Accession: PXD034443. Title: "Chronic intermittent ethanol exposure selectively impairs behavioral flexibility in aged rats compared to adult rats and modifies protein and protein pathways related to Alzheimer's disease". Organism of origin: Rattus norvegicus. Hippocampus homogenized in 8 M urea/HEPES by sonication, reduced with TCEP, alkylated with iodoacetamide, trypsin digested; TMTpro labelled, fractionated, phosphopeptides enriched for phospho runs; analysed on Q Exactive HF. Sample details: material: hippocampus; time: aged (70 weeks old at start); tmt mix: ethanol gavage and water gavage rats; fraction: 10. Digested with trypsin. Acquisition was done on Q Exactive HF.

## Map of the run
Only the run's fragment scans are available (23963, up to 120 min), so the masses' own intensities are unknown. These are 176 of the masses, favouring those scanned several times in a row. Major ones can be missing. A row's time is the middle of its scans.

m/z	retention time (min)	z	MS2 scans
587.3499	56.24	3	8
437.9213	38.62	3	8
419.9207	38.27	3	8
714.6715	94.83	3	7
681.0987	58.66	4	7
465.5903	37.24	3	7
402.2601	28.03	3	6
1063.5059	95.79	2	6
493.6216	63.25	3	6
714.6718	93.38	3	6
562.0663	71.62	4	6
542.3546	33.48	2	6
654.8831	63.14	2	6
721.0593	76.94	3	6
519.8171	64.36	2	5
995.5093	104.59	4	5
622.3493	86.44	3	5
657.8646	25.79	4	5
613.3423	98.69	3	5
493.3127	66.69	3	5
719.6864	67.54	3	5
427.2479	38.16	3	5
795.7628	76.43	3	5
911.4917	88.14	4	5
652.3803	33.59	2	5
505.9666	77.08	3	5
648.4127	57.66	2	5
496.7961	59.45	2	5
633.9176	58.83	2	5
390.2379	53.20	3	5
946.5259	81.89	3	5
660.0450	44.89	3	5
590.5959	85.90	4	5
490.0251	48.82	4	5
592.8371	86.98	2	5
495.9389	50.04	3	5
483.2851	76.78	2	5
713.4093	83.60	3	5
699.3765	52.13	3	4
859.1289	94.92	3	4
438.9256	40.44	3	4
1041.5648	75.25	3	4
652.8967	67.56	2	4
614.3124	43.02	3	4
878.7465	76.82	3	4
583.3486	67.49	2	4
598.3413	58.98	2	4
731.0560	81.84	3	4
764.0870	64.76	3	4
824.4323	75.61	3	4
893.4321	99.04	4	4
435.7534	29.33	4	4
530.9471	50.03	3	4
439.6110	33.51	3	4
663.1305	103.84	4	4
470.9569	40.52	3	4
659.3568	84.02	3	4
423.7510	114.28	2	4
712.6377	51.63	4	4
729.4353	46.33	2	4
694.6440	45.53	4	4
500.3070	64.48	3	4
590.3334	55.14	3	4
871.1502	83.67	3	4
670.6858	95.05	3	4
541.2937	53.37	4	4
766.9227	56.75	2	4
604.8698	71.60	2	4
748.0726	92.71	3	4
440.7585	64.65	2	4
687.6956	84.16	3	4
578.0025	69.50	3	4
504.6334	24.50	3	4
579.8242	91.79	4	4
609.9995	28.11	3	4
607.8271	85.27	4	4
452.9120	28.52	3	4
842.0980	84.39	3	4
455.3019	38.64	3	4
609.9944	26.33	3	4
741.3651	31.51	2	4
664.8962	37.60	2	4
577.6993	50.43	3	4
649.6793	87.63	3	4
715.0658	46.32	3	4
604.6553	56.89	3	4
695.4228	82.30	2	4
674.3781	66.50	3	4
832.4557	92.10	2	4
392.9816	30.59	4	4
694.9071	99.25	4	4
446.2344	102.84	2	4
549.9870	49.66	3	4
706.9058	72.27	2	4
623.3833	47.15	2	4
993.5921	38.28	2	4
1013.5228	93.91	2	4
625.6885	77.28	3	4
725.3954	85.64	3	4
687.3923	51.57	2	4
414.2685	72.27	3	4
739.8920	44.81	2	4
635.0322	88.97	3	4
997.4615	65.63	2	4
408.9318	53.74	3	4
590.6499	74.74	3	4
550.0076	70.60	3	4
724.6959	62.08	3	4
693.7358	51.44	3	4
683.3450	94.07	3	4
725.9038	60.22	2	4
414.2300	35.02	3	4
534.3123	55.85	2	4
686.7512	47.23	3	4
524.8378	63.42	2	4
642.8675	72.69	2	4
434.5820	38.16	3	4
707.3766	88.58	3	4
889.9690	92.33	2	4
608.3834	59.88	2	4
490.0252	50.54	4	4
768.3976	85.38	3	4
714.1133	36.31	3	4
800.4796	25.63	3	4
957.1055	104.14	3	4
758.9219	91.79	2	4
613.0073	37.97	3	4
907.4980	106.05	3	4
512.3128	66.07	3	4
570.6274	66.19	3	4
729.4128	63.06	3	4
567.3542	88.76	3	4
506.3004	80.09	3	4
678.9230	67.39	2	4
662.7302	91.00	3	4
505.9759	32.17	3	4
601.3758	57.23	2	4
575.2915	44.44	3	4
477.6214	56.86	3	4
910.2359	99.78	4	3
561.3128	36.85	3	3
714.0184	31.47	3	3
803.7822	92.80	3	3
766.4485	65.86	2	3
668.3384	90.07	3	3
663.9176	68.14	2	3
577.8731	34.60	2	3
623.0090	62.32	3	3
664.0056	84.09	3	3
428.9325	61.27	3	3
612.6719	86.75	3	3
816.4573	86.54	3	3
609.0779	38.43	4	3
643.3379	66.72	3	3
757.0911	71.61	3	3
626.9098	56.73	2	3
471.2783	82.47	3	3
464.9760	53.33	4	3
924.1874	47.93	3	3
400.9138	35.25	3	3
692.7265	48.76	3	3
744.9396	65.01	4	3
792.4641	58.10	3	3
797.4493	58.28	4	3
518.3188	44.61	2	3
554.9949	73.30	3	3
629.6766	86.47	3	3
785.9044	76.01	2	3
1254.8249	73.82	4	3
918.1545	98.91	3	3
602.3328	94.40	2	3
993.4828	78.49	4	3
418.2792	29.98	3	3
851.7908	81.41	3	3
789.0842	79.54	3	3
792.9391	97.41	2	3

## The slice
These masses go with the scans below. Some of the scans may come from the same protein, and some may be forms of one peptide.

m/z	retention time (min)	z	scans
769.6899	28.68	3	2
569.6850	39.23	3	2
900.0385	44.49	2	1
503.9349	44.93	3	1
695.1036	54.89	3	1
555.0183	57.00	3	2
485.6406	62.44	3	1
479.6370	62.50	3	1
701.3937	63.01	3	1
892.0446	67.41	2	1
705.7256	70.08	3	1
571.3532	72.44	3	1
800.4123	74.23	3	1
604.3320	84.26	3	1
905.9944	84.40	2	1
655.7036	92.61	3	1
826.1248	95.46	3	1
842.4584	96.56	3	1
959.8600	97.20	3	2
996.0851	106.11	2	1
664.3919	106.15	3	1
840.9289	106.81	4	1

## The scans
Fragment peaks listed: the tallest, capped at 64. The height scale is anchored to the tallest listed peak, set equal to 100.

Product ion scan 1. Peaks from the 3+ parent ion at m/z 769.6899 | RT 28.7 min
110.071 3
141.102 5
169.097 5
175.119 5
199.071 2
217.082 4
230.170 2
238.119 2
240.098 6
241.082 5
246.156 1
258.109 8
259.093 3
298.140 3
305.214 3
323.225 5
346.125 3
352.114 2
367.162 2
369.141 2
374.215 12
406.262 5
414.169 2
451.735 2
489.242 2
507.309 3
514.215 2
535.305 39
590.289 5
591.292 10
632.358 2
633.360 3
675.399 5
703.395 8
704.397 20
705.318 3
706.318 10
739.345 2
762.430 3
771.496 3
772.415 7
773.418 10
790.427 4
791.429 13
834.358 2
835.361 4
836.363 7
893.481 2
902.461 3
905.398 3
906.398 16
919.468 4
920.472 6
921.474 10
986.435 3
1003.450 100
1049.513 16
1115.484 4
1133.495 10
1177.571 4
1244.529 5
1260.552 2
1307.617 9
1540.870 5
Possible sequences:
#1 [TMTpro]-TEPASEEQEPAEDTDQAR [almost certain]
Peaks accounted for: y1 (175.12); y2 (246.16); y3 (374.22); y4 (489.24); y5 (590.29); y6 (705.32); y7 (834.36); y8 (905.40); b1 (406.26); b2 (535.31); b3 (632.36); b4 (703.40); b5 (790.43); b6 (919.47); b5-18 (772.42); a2 (507.31); a4 (675.40); a5 (762.43); int EPA (298.14); int SEE (346.13); int PASEE (514.22); whole tag (305.21)

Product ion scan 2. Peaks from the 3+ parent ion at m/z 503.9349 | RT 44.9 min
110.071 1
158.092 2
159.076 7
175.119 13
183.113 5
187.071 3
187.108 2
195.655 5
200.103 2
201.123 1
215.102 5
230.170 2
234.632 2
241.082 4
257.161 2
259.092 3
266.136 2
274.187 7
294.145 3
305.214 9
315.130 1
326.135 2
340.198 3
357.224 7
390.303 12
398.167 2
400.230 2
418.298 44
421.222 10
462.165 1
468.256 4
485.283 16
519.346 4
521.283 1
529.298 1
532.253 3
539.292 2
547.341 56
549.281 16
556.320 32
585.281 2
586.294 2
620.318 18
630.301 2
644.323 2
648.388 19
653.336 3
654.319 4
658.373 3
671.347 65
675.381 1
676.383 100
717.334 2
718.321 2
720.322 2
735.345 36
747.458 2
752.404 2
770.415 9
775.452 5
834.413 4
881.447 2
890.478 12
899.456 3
Possible sequences:
#1 [TMTpro]-IEEVDAQM[Oxidation]VR [almost certain]
Peaks accounted for: y1 (175.12); y2 (274.19); y3 (421.22); y4 (549.28); y5 (620.32); y6 (735.35); y7 (834.41); b1 (418.30); b2 (547.34); b3 (676.38); b4 (775.45); b5 (890.48); y1-17 (158.09); y2-17 (257.16); y3-64 (357.22); y4-64 (485.28); y4-17 (532.25); y5-64 (556.32); y6-64 (671.35); y6-18 (717.33); y6-17 (718.32); y7-64 (770.42); y8-64 (899.46); b3-18 (658.37); a1 (390.30); a2 (519.35); a3 (648.39); a4 (747.46); int DA-28 (159.08); int DA (187.07); int VD-28 (187.11); int AQ (200.10); int VD (215.10); int EE-18 (241.08); int EE (259.09); int DAQ (315.13); int DAQM[Oxidation] (462.17); whole tag (305.21)

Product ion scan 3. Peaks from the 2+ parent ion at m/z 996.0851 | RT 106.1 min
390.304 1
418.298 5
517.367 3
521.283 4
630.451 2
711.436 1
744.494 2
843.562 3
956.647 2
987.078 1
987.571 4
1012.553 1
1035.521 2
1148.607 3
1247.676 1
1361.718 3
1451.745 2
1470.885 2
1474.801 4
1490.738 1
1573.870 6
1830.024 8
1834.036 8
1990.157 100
Possible sequences:
#1 [TMTpro]-IVLNVIQTAVDQFAR [almost certain]
Peaks accounted for: y4 (521.28); y9 (1035.52); y10 (1148.61); y11 (1247.68); y12 (1361.72); y13 (1474.80); y14 (1573.87); b1 (418.30); b2 (517.37); b3 (630.45); b4 (744.49); b5 (843.56); b6 (956.65); b11 (1470.89); a1 (390.30); p-18(2+) (987.08); p-17(2+) (987.57)

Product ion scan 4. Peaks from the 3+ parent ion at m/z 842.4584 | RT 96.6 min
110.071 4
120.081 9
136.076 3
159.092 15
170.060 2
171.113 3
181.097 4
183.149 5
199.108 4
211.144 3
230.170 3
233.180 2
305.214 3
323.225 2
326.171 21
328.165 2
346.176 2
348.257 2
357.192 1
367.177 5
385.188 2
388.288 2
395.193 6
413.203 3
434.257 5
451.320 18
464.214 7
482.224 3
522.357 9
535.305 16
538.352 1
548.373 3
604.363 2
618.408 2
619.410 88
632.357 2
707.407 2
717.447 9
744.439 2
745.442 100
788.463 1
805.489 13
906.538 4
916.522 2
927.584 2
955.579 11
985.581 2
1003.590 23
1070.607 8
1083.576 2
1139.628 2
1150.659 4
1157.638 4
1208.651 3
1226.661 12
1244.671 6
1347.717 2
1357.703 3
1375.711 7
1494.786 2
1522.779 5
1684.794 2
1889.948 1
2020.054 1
Possible sequences:
#1 [TMTpro]-ETPLPIDSSMFPTWPAK[TMTpro] [almost certain]
Peaks accounted for: y1 (451.32); y2 (522.36); y3 (619.41); y4 (805.49); y5 (906.54); y6 (1003.59); y7 (1150.66); b1 (434.26); b2 (535.31); b3 (632.36); b4 (745.44); b6 (955.58); b7 (1070.61); b8 (1157.64); b9 (1244.67); b10 (1375.71); b11 (1522.78); y4-17 (788.46); y6-18 (985.58); b8-18 (1139.63); b9-18 (1226.66); b10-18 (1357.70); a3 (604.36); a4 (717.45); a6 (927.58); a10 (1347.72); a11 (1494.79); int TP-28 (171.11); int TP-18 (181.10); int PL-28 (183.15); int TP (199.11); int PL (211.14); int PID (326.17); int FPT-18 (328.17); int FPT (346.18); int PTW-18 (367.18); int PTW (385.19); int PIDS (413.20); imm. F (120.08); imm. W (159.09); whole tag (305.21)

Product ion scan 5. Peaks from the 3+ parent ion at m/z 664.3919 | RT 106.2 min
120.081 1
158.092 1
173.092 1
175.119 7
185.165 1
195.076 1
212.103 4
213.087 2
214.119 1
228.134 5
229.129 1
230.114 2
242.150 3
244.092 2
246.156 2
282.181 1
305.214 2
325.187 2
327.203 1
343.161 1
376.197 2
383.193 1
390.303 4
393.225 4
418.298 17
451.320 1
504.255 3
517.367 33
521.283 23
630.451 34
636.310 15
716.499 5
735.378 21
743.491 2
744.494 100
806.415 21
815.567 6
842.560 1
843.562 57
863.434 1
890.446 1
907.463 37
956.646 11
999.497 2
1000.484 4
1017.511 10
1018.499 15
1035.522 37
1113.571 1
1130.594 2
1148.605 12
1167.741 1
The same neutral mass as scan 3, at another charge and at about the same time. Recurring here: that scan's b2, b3, b4, b5, b6, y4, y9 and y10.
Possible sequences:
#1 [TMTpro]-IVLNVIQTAVDQFAR [almost certain]
Peaks accounted for: y1 (175.12); y2 (246.16); y3 (393.23); y4 (521.28); y5 (636.31); y6 (735.38); y7 (806.42); y8 (907.46); y9 (1035.52); y10 (1148.61); b1 (418.30); b2 (517.37); b3 (630.45); b4 (744.49); b5 (843.56); b6 (956.65); y1-17 (158.09); y2-17 (229.13); y3-17 (376.20); y4-17 (504.26); y9-18 (1017.51); y9-17 (1018.50); y10-18 (1130.59); b8-18 (1167.74); a1 (390.30); a4 (716.50); a5 (815.57); int TA (173.09); int QT-18 (212.10); int NV (214.12); int LN (228.13); int QT (230.11); int IQ (242.15); int DQ (244.09); int VLN (327.20); int VDQ (343.16); imm. F (120.08); whole tag (305.21)

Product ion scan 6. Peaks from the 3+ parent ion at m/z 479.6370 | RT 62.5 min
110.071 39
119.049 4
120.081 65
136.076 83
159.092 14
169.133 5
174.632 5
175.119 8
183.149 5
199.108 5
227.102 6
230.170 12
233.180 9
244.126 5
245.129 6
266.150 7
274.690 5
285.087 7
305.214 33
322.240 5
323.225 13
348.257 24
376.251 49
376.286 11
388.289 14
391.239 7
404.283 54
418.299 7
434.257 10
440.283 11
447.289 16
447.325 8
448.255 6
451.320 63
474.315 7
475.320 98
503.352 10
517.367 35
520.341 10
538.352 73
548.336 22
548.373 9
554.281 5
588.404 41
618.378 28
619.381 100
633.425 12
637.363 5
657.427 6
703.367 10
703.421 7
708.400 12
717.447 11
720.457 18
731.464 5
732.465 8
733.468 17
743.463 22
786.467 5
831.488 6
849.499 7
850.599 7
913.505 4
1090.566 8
Possible sequences:
#1 [TMTpro]-AVIES[Dehydrated]LSK[TMTpro] [more likely than not]
Peaks accounted for: y1 (451.32); y2 (538.35); y4 (720.46); y5 (849.50); b1 (376.25); b2 (475.32); b3 (588.40); b4 (717.45); b5 (786.47); y2-18 (520.34); y3-18 (633.43); y5-18 (831.49); a1 (348.26); a2 (447.33); whole tag (305.21)

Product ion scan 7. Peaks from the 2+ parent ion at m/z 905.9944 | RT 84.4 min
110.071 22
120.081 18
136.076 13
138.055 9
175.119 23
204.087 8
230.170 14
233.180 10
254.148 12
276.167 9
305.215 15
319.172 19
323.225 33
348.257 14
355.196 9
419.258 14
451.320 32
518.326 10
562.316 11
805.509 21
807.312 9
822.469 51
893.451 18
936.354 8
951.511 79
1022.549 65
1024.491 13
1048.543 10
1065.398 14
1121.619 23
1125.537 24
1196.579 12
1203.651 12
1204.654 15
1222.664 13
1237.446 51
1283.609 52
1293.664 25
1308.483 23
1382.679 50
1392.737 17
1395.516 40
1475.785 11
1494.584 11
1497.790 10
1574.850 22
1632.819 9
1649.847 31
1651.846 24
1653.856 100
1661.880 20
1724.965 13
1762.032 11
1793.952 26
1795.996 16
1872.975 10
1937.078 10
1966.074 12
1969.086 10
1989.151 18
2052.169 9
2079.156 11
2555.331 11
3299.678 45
Possible sequences:
#1 [TMTpro]-NVGLC[Carbamidomethyl]EAIVQFTR [highly likely]
Peaks accounted for: y1 (175.12); y2 (276.17); y11 (1293.66); y12 (1392.74); b1 (419.26); b2 (518.33); b7 (1048.54); imm. F (120.08); whole tag (305.22)

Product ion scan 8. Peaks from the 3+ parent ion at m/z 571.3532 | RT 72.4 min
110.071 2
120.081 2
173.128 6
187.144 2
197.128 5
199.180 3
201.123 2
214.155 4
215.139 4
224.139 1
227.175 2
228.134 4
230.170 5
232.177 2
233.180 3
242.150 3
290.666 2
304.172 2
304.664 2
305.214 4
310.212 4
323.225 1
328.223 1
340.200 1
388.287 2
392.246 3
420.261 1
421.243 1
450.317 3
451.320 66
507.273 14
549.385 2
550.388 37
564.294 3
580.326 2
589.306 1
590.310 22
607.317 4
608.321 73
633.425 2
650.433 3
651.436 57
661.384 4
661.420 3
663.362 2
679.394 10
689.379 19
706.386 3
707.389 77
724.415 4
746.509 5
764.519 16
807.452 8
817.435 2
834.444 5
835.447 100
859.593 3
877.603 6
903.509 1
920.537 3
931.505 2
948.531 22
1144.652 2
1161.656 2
Possible sequences:
#1 [TMTpro]-SDTVQLLTVK[TMTpro] [almost certain]
Peaks accounted for: y1 (451.32); y2 (550.39); y3 (651.44); y4 (764.52); y5 (877.60); b1 (392.25); b2 (507.27); b3 (608.32); b4 (707.39); b5 (835.45); b6 (948.53); y3-18 (633.43); y4-18 (746.51); y5-18 (859.59); b3-18 (590.31); b4-18 (689.38); b5-18 (817.44); b6-17 (931.51); b8-18 (1144.65); a3 (580.33); a4 (679.39); a5 (807.45); a6 (920.54); int TV-28 (173.13); int LT-28 (187.14); int LT-18 (197.13); int LL-28 (199.18); int TV (201.12); int QL-28 (214.16); int LT (215.14); int LL (227.18); int VQ (228.13); int QL (242.15); int LLT-18 (310.21); int LLT (328.22); whole tag (305.21)

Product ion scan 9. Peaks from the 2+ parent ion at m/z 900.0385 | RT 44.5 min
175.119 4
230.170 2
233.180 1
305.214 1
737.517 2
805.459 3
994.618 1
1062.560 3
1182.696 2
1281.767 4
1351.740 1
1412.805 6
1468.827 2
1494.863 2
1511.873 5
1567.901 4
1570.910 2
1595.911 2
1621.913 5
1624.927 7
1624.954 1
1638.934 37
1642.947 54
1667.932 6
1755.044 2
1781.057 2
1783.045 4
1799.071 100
Possible sequences:
#1 [TMTpro]-K[TMTpro]QESTVMVLR [highly likely]
Peaks accounted for: y1 (175.12); y7 (805.46); y9 (1062.56); b1 (737.52); b3 (994.62); b5 (1182.70); b6 (1281.77); b7 (1412.81); b8 (1511.87); b9 (1624.95); p (1799.07); whole tag (305.21)

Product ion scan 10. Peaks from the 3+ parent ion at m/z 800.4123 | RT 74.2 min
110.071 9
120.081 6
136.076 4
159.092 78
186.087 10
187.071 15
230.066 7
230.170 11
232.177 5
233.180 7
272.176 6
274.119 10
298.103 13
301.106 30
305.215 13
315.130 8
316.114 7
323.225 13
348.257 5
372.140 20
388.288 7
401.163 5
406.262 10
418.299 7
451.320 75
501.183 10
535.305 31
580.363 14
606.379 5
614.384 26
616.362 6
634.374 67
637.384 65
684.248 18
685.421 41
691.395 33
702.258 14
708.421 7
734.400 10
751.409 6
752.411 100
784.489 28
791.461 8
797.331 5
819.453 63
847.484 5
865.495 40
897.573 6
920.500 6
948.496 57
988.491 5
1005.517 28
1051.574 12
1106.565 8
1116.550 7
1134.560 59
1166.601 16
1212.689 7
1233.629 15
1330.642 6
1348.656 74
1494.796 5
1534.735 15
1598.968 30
Possible sequences:
#1 [TMTpro]-TEVGQEGEVDWLDGEK[TMTpro] [almost certain]
Peaks accounted for: y1 (451.32); y2 (580.36); y3 (637.38); y4 (752.41); y5 (865.50); y6 (1051.57); y7 (1166.60); b1 (406.26); b2 (535.31); b3 (634.37); b4 (691.40); b5 (819.45); b6 (948.50); b7 (1005.52); b8 (1134.56); b9 (1233.63); b10 (1348.66); b11 (1534.74); y4-18 (734.40); y5-18 (847.48); b3-18 (616.36); b7-17 (988.49); b8-18 (1116.55); b10-18 (1330.64); a3 (606.38); a5 (791.46); a6 (920.50); a8 (1106.57); int GQ (186.09); int EG (187.07); int EGE-18 (298.10); int GQE (315.13); int EGE (316.11); imm. W (159.09); whole tag (305.22)

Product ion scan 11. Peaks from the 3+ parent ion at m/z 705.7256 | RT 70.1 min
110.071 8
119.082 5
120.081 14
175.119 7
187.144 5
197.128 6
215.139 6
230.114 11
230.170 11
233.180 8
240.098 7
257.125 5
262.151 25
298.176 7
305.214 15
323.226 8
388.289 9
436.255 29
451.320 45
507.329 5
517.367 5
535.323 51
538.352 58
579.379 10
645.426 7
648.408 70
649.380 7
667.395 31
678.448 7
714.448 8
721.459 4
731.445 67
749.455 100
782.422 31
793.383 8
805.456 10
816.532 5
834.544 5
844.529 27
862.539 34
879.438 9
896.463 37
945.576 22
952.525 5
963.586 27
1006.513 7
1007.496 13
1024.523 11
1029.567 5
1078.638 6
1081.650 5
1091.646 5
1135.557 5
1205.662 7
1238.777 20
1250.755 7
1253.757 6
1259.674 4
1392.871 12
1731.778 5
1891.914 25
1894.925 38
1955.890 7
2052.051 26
Possible sequences:
#1 [TMTpro]-MVLTLTQQNDESK[TMTpro] [almost certain]
Peaks accounted for: y1 (451.32); y2 (538.35); y3 (667.40); y4 (782.42); y5 (896.46); y6 (1024.52); b1 (436.26); b2 (535.32); b3 (648.41); b4 (749.46); b5 (862.54); b6 (963.59); b7 (1091.65); y3-18 (649.38); y5-17 (879.44); y6-18 (1006.51); y6-17 (1007.50); y7-17 (1135.56); b4-18 (731.45); b5-18 (844.53); b6-18 (945.58); a2 (507.33); a4 (721.46); a5 (834.54); int LT-28 (187.14); int LT-18 (197.13); int LT (215.14); int TQ (230.11); int QQ (257.13); whole tag (305.21)

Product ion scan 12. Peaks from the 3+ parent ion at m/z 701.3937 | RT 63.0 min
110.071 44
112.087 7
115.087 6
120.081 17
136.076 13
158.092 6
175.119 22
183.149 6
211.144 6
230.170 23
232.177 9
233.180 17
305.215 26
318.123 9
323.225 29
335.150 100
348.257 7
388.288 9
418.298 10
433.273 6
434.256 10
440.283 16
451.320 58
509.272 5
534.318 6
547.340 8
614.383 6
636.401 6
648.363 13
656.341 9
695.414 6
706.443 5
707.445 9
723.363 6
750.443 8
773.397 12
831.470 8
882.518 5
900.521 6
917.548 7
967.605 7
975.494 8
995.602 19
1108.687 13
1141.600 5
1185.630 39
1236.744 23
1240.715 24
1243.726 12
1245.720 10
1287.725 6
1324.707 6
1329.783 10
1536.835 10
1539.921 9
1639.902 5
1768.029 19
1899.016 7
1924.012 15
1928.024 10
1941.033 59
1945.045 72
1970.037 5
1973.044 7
Possible sequences:
#1 [TMTpro]-SAANIRPLTTPLLDC[Carbamidomethyl]R [almost certain]
Peaks accounted for: y1 (175.12); y2 (335.15); y6 (773.40); y8 (975.49); y10 (1185.63); y14 (1639.90); b3 (534.32); b4 (648.36); b6 (917.55); b10 (1329.78); b12 (1539.92); b14 (1768.03); y1-17 (158.09); y2-17 (318.12); y11-17 (1324.71); b6-17 (900.52); imm. R-17 (112.09); whole tag (305.22)

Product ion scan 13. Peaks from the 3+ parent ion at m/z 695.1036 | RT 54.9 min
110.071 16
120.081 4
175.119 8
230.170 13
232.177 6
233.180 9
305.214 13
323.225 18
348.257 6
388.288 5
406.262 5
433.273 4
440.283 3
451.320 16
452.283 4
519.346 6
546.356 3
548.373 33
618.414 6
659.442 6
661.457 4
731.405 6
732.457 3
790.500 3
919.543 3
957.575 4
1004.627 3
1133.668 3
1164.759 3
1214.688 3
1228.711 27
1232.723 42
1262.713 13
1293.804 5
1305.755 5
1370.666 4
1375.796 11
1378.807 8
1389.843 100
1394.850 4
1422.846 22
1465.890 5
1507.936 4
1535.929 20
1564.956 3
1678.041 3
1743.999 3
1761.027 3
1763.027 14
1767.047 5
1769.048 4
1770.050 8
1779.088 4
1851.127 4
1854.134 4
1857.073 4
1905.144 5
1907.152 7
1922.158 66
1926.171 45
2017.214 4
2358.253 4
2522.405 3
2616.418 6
Possible sequences:
#1 [TMTpro]-TLVNK[TMTpro]EELPK[TMTpro] [almost certain]
Peaks accounted for: y1 (451.32); y2 (548.37); y3 (661.46); y4 (790.50); y5 (919.54); y7 (1465.89); y8 (1564.96); y9 (1678.04); b1 (406.26); b2 (519.35); b3 (618.41); b4 (732.46); b5 (1164.76); b6 (1293.80); b7 (1422.85); b8 (1535.93); a7 (1394.85); a8 (1507.94); whole tag (305.21)

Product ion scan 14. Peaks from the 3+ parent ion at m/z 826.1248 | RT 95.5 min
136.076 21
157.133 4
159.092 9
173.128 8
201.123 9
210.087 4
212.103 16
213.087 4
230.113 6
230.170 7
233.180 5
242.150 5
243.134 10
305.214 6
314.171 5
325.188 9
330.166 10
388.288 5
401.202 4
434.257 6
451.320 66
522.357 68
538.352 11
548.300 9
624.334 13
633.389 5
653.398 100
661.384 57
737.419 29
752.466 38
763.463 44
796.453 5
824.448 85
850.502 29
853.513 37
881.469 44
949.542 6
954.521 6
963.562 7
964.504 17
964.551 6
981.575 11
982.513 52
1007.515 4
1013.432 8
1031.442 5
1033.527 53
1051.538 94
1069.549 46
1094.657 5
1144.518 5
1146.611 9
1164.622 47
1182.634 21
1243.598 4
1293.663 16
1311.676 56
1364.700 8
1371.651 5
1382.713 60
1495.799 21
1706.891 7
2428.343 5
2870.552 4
Possible sequences:
#1 [TMTpro]-ENLYGTSLEAIQTVMAK[TMTpro] [almost certain]
Peaks accounted for: y1 (451.32); y2 (522.36); y3 (653.40); y4 (752.47); y5 (853.51); y6 (981.58); y7 (1094.66); b1 (434.26); b2 (548.30); b3 (661.38); b4 (824.45); b5 (881.47); b6 (982.51); b7 (1069.55); b8 (1182.63); b9 (1311.68); b10 (1382.71); b11 (1495.80); y6-18 (963.56); y6-17 (964.55); b6-18 (964.50); b7-18 (1051.54); b8-18 (1164.62); b9-18 (1293.66); b10-18 (1364.70); b13-18 (1706.89); a3 (633.39); a4 (796.45); a6 (954.52); int SL-28 (173.13); int SL (201.12); int QT-18 (212.10); int QT (230.11); int IQ (242.15); int LE (243.13); int LEA (314.17); int SLE (330.17); int SLEA (401.20); imm. Y (136.08); whole tag (305.21)

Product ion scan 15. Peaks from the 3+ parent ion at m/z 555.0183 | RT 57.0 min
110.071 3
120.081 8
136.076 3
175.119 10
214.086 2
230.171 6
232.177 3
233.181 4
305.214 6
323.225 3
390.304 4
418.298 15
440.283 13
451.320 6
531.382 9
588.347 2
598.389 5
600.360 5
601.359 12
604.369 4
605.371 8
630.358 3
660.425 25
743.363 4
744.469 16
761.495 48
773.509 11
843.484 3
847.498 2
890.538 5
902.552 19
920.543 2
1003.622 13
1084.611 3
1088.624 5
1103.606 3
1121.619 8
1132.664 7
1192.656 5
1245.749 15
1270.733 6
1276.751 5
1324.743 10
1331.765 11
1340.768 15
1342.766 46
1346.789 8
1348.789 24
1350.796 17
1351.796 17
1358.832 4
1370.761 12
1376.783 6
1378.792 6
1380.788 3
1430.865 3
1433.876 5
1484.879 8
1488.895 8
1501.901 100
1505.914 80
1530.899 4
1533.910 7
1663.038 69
Possible sequences:
#1 [TMTpro]-LLEIEPGK[TMTpro]R [almost certain]
Peaks accounted for: y1 (175.12); y4 (761.50); y5 (890.54); y6 (1003.62); y7 (1132.66); y8 (1245.75); b1 (418.30); b2 (531.38); b3 (660.43); b4 (773.51); b5 (902.55); y4-17 (744.47); a1 (390.30); p (1663.04); whole tag (305.21)

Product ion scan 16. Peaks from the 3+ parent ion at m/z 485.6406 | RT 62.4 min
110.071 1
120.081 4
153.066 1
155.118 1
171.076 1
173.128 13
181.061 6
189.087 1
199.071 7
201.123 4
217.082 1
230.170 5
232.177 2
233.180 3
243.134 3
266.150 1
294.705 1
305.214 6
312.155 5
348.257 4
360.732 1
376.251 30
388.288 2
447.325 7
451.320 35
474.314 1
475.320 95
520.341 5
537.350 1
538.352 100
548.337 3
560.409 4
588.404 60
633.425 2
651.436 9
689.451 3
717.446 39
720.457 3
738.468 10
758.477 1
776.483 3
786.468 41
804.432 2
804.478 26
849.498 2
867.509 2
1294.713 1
Possible sequences:
#1 [TMTpro]-AVIESLSK[TMTpro] [almost certain]
Peaks accounted for: y1 (451.32); y2 (538.35); y3 (651.44); y4 (738.47); y5 (867.51); b1 (376.25); b2 (475.32); b3 (588.40); b4 (717.45); b5 (804.48); y2-18 (520.34); y3-18 (633.43); y4-18 (720.46); y4-18(2+) (360.73); y5-18 (849.50); b5-18 (786.47); a1 (348.26); a2 (447.33); a3 (560.41); a4 (689.45); a5 (776.48); int SL-28 (173.13); int ES-28 (189.09); int ES-18 (199.07); int SL (201.12); int ES (217.08); int IE (243.13); whole tag (305.21)

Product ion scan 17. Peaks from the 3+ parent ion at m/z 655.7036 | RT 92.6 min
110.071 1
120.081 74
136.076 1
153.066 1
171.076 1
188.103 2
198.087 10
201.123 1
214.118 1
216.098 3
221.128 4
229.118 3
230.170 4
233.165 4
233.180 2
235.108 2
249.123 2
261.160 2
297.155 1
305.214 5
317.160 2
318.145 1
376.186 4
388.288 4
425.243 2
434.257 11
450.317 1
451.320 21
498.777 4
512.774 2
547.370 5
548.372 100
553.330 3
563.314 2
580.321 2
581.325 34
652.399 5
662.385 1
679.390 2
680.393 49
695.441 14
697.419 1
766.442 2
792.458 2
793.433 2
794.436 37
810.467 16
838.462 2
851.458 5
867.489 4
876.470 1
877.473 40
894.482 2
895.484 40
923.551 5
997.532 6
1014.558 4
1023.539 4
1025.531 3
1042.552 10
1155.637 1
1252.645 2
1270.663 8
Possible sequences:
#1 [TMTpro]-EFVNTFIDFPK[TMTpro] [almost certain]
Peaks accounted for: y1 (451.32); y2 (548.37); y3 (695.44); y4 (810.47); y5 (923.55); b1 (434.26); b2 (581.33); b3 (680.39); b4 (794.44); b5 (895.48); b6 (1042.55); b7 (1155.64); b8 (1270.66); y4-18 (792.46); y4-17 (793.43); b2-18 (563.31); b3-18 (662.39); b5-18 (877.47); b6-17 (1025.53); b8-18 (1252.65); a2 (553.33); a3 (652.40); a4 (766.44); a5 (867.49); a6 (1014.56); int NT-28 (188.10); int NT-18 (198.09); int ID-28 (201.12); int VN (214.12); int NT (216.10); int TF-28 (221.13); int ID (229.12); int FI-28 (233.17); int TF (249.12); int FI (261.16); int FID (376.19); imm. F (120.08); whole tag (305.21)

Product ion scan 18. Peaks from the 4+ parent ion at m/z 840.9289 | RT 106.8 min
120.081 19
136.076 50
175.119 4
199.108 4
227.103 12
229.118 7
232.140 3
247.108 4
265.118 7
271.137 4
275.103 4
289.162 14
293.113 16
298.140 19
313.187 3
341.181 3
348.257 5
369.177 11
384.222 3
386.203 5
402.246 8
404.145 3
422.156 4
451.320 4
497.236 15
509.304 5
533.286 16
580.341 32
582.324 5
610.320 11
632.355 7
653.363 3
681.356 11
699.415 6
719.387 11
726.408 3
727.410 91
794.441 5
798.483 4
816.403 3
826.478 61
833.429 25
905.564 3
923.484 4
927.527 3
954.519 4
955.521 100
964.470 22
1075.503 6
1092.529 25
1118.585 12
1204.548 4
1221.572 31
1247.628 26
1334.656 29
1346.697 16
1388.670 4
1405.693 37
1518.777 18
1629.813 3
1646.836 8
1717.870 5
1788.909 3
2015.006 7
Possible sequences:
#1 [TMTpro]-GFAFVEYEVPEAAQLALEQMNSVMLGGR [almost certain]
Peaks accounted for: y1 (175.12); y2 (232.14); y3 (289.16); y4 (402.25); y5 (533.29); y6 (632.36); y7 (719.39); y8 (833.43); y9 (964.47); y10 (1092.53); y11 (1221.57); y12 (1334.66); y13 (1405.69); y14 (1518.78); y15 (1646.84); y16 (1717.87); y17 (1788.91); y19 (2015.01); b2 (509.30); b3 (580.34); b4 (727.41); b5 (826.48); b6 (955.52); b7 (1118.59); b8 (1247.63); b9 (1346.70); y8-17 (816.40); y10-17 (1075.50); y11-17 (1204.55); y13-17 (1388.67); y15-17 (1629.81); a4 (699.42); a5 (798.48); a6 (927.53); int PE-28 (199.11); int PE (227.10); int VE (229.12); int EY-28 (265.12); int EY-18 (275.10); int EY (293.11); int PEA (298.14); int AQL (313.19); int PEAA (369.18); int AAQL (384.22); int EYE-18 (404.15); int EYE (422.16); int PEAAQ (497.24); int PEAAQL (610.32); imm. F (120.08); imm. Y (136.08)

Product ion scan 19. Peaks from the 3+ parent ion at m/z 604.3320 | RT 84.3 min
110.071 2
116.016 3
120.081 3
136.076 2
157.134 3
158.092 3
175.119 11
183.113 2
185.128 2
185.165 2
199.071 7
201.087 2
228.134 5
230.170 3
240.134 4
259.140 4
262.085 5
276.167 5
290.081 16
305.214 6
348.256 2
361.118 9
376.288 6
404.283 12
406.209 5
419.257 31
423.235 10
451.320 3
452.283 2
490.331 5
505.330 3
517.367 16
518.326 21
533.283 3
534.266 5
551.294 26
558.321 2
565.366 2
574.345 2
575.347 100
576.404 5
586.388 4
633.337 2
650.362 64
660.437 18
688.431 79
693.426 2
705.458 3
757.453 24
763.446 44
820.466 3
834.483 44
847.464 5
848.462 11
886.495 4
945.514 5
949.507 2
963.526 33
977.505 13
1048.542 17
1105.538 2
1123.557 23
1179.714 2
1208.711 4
The same neutral mass as scan 7, in a different charge state and at about the same time. Recurring here: that scan's b1, b2, b7, y1 and y2.
Possible sequences:
#1 [TMTpro]-NVGLC[Carbamidomethyl]EAIVQFTR [almost certain]
Peaks accounted for: y1 (175.12); y2 (276.17); y3 (423.24); y4 (551.29); y5 (650.36); y6 (763.45); y7 (834.48); y8 (963.53); y9 (1123.56); b1 (419.26); b2 (518.33); b3 (575.35); b4 (688.43); b5 (848.46); b6 (977.51); b7 (1048.54); y1-17 (158.09); y2-17 (259.14); y3-17 (406.21); y4-18 (533.28); y4-17 (534.27); y5-17 (633.34); y8-18 (945.51); y9-18 (1105.54); b3-17 (558.32); a2 (490.33); a4 (660.44); a5 (820.47); a6 (949.51); int AI-28 (157.13); int AI (185.13); int EA (201.09); int VQ (228.13); int C[Carbamidomethyl]E-28 (262.09); int C[Carbamidomethyl]E (290.08); int C[Carbamidomethyl]EA (361.12); imm. F (120.08); whole tag (305.21)

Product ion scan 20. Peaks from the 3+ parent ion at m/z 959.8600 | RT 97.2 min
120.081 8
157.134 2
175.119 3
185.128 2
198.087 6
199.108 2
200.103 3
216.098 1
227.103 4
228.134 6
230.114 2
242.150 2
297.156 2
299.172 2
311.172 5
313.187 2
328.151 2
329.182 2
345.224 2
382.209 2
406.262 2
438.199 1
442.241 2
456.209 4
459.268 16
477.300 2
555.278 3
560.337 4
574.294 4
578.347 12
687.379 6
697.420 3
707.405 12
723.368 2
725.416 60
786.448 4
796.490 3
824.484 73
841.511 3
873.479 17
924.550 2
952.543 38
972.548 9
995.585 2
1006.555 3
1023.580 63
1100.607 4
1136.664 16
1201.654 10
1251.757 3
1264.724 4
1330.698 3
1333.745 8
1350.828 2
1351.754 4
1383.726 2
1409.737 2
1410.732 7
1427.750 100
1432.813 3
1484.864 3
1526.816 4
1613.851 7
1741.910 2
Possible sequences:
#1 [TMTpro]-TATFVQALQSVPETQVSVLDNGLR [almost certain]
Peaks accounted for: y1 (175.12); y3 (345.22); y4 (459.27); y5 (574.29); y6 (687.38); y7 (786.45); y8 (873.48); y9 (972.55); y10 (1100.61); y11 (1201.65); y12 (1330.70); y13 (1427.75); y14 (1526.82); y15 (1613.85); y16 (1741.91); b1 (406.26); b2 (477.30); b3 (578.35); b4 (725.42); b5 (824.48); b6 (952.54); b7 (1023.58); b8 (1136.66); b9 (1264.72); b10 (1351.75); y4-17 (442.24); y13-18 (1409.74); y13-17 (1410.73); b3-18 (560.34); b4-18 (707.41); b7-17 (1006.56); b10-18 (1333.75); b11-18 (1432.81); a4 (697.42); a5 (796.49); a6 (924.55); a7 (995.59); int AL-28 (157.13); int AL (185.13); int QS-18 (198.09); int PE-28 (199.11); int QA (200.10); int QS (216.10); int PE (227.10); int VQ (228.13); int TQ (230.11); int LQ (242.15); int VQA (299.17); int LQS-18 (311.17); int QAL (313.19); int PET (328.15); int LQS (329.18); int PETQ (456.21); int PETQV (555.28); imm. F (120.08)

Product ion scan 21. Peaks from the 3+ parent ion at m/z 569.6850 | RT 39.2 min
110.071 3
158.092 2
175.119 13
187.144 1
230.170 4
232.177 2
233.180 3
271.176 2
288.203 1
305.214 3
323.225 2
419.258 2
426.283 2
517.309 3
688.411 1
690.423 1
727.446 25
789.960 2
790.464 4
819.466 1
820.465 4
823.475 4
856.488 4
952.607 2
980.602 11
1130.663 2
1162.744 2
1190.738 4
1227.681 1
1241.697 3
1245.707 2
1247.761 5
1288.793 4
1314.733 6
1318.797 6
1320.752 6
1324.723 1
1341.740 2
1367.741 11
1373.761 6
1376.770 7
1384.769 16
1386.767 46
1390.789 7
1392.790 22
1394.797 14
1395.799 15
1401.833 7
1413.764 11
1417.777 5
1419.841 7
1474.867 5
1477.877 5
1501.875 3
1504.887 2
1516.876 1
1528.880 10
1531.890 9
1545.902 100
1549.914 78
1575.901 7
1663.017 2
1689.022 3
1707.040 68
Possible sequences:
#1 [TMTpro]-NK[TMTpro]EPLGATIR [almost certain]
Peaks accounted for: y1 (175.12); y2 (288.20); y5 (517.31); y7 (727.45); y8 (856.49); y9 (1288.79); b1 (419.26); b2(2+) (426.28); b3 (980.60); b5 (1190.74); b6 (1247.76); b7 (1318.80); b8 (1419.84); y1-17 (158.09); y2-17 (271.18); b8-18 (1401.83); a3 (952.61); a5 (1162.74); p (1707.04); whole tag (305.21)

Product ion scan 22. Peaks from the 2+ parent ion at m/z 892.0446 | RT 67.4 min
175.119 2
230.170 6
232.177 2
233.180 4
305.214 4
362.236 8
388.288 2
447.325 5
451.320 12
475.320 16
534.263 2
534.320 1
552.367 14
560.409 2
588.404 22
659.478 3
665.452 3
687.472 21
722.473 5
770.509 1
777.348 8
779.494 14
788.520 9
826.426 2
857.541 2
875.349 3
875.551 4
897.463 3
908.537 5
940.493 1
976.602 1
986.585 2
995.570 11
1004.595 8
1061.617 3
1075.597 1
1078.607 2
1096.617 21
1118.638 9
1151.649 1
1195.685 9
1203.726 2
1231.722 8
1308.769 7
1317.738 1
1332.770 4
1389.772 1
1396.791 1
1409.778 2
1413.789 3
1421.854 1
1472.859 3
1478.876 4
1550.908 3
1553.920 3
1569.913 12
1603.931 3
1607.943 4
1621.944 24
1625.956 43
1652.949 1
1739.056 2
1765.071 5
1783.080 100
Possible sequences:
#1 [TMTpro]-GILVTSEGGITK[TMTpro] [almost certain]
Peaks accounted for: y1 (451.32); y2 (552.37); y3 (665.45); y4 (722.47); y5 (779.49); y6 (908.54); y7 (995.57); y8 (1096.62); y9 (1195.69); y10 (1308.77); y11 (1421.85); b1 (362.24); b2 (475.32); b3 (588.40); b4 (687.47); b5 (788.52); b6 (875.55); b7 (1004.60); b8 (1061.62); b9 (1118.64); b10 (1231.72); b11 (1332.77); y8-18 (1078.61); b5-18 (770.51); b6-18 (857.54); b7-18 (986.59); a2 (447.33); a3 (560.41); a4 (659.48); a7 (976.60); a10 (1203.73); p (1783.08); whole tag (305.21)

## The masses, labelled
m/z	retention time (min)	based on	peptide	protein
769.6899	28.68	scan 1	[TMTpro]-TEPASEEQEPAEDTDQAR	Akap12
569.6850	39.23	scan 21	[TMTpro]-NK[TMTpro]EPLGATIR	Mpp3
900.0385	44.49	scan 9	[TMTpro]-K[TMTpro]QESTVMVLR	Puf60
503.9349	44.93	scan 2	[TMTpro]-IEEVDAQM[Oxidation]VR	Uqcrc1
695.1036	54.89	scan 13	[TMTpro]-TLVNK[TMTpro]EELPK[TMTpro]	Poldip3
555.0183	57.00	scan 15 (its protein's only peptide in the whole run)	[TMTpro]-LLEIEPGK[TMTpro]R	Rab39a (rests on one peptide)
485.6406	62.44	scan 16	[TMTpro]-AVIESLSK[TMTpro]	Mpp3
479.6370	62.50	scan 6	[TMTpro]-AVIES[Dehydrated]LSK[TMTpro] (uncertain)	Mpp3, if the peptide is right
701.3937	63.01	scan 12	[TMTpro]-SAANIRPLTTPLLDC[Carbamidomethyl]R	Pcm1
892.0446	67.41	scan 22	[TMTpro]-GILVTSEGGITK[TMTpro]	Eci2
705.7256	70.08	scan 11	[TMTpro]-MVLTLTQQNDESK[TMTpro]	Pcm1
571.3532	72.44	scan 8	[TMTpro]-SDTVQLLTVK[TMTpro]	Akap12
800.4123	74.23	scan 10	[TMTpro]-TEVGQEGEVDWLDGEK[TMTpro]	Akap12
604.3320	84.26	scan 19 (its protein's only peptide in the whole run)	[TMTpro]-NVGLC[Carbamidomethyl]EAIVQFTR	Ccz1 (rests on one peptide)
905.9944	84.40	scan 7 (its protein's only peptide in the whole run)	[TMTpro]-NVGLC[Carbamidomethyl]EAIVQFTR	Ccz1 (rests on one peptide)
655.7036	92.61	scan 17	[TMTpro]-EFVNTFIDFPK[TMTpro]	Eci2
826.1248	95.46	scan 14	[TMTpro]-ENLYGTSLEAIQTVMAK[TMTpro]	Mpp3
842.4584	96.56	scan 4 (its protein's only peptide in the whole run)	[TMTpro]-ETPLPIDSSMFPTWPAK[TMTpro]	Protein kinase domain-containing protein (A0ABK0LRM0) (rests on one peptide)
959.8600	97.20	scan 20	[TMTpro]-TATFVQALQSVPETQVSVLDNGLR	Uqcrc1
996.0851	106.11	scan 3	[TMTpro]-IVLNVIQTAVDQFAR	Akap12
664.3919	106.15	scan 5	[TMTpro]-IVLNVIQTAVDQFAR	Akap12
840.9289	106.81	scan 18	[TMTpro]-GFAFVEYEVPEAAQLALEQMNSVMLGGR	Puf60

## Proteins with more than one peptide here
- Scans 1, 3, 5, 8 and 10: 4 peptides of A-kinase anchor protein 12 (Akap12, Q5QD51). These scans cover residues 175-184, 331-348, 1229-1244 and 1506-1520 of its 1687 residues.
- Scans 2 and 20: 2 peptides of Cytochrome b-c1 complex subunit 1, mitochondrial (Uqcrc1, Q68FY0). These scans cover residues 35-58 and 433-442 of its 480 residues.
- Scans 9 and 18: 2 peptides of Poly(U)-binding-splicing factor PUF60 (Puf60, Q9WV25). These scans cover residues 176-203 and 463-472 of its 564 residues.
- Scans 11 and 12: 2 peptides of Pericentriolar material 1 (Pcm1, A0A8I5ZUW5). These scans cover residues 695-710 and 1727-1739 of its 2128 residues.
- Scans 14, 16 and 21: 3 peptides of MAGUK p55 subfamily member 3 (Mpp3, O88954). These scans cover residues 143-152, 459-475 and 567-574 of its 585 residues. Scan 6 may belong here too.
- Scans 17 and 22: 2 peptides of Enoyl-CoA delta isomerase 2 (Eci2, Q5XIC0). These scans cover residues 139-150 and 223-233 of its 391 residues.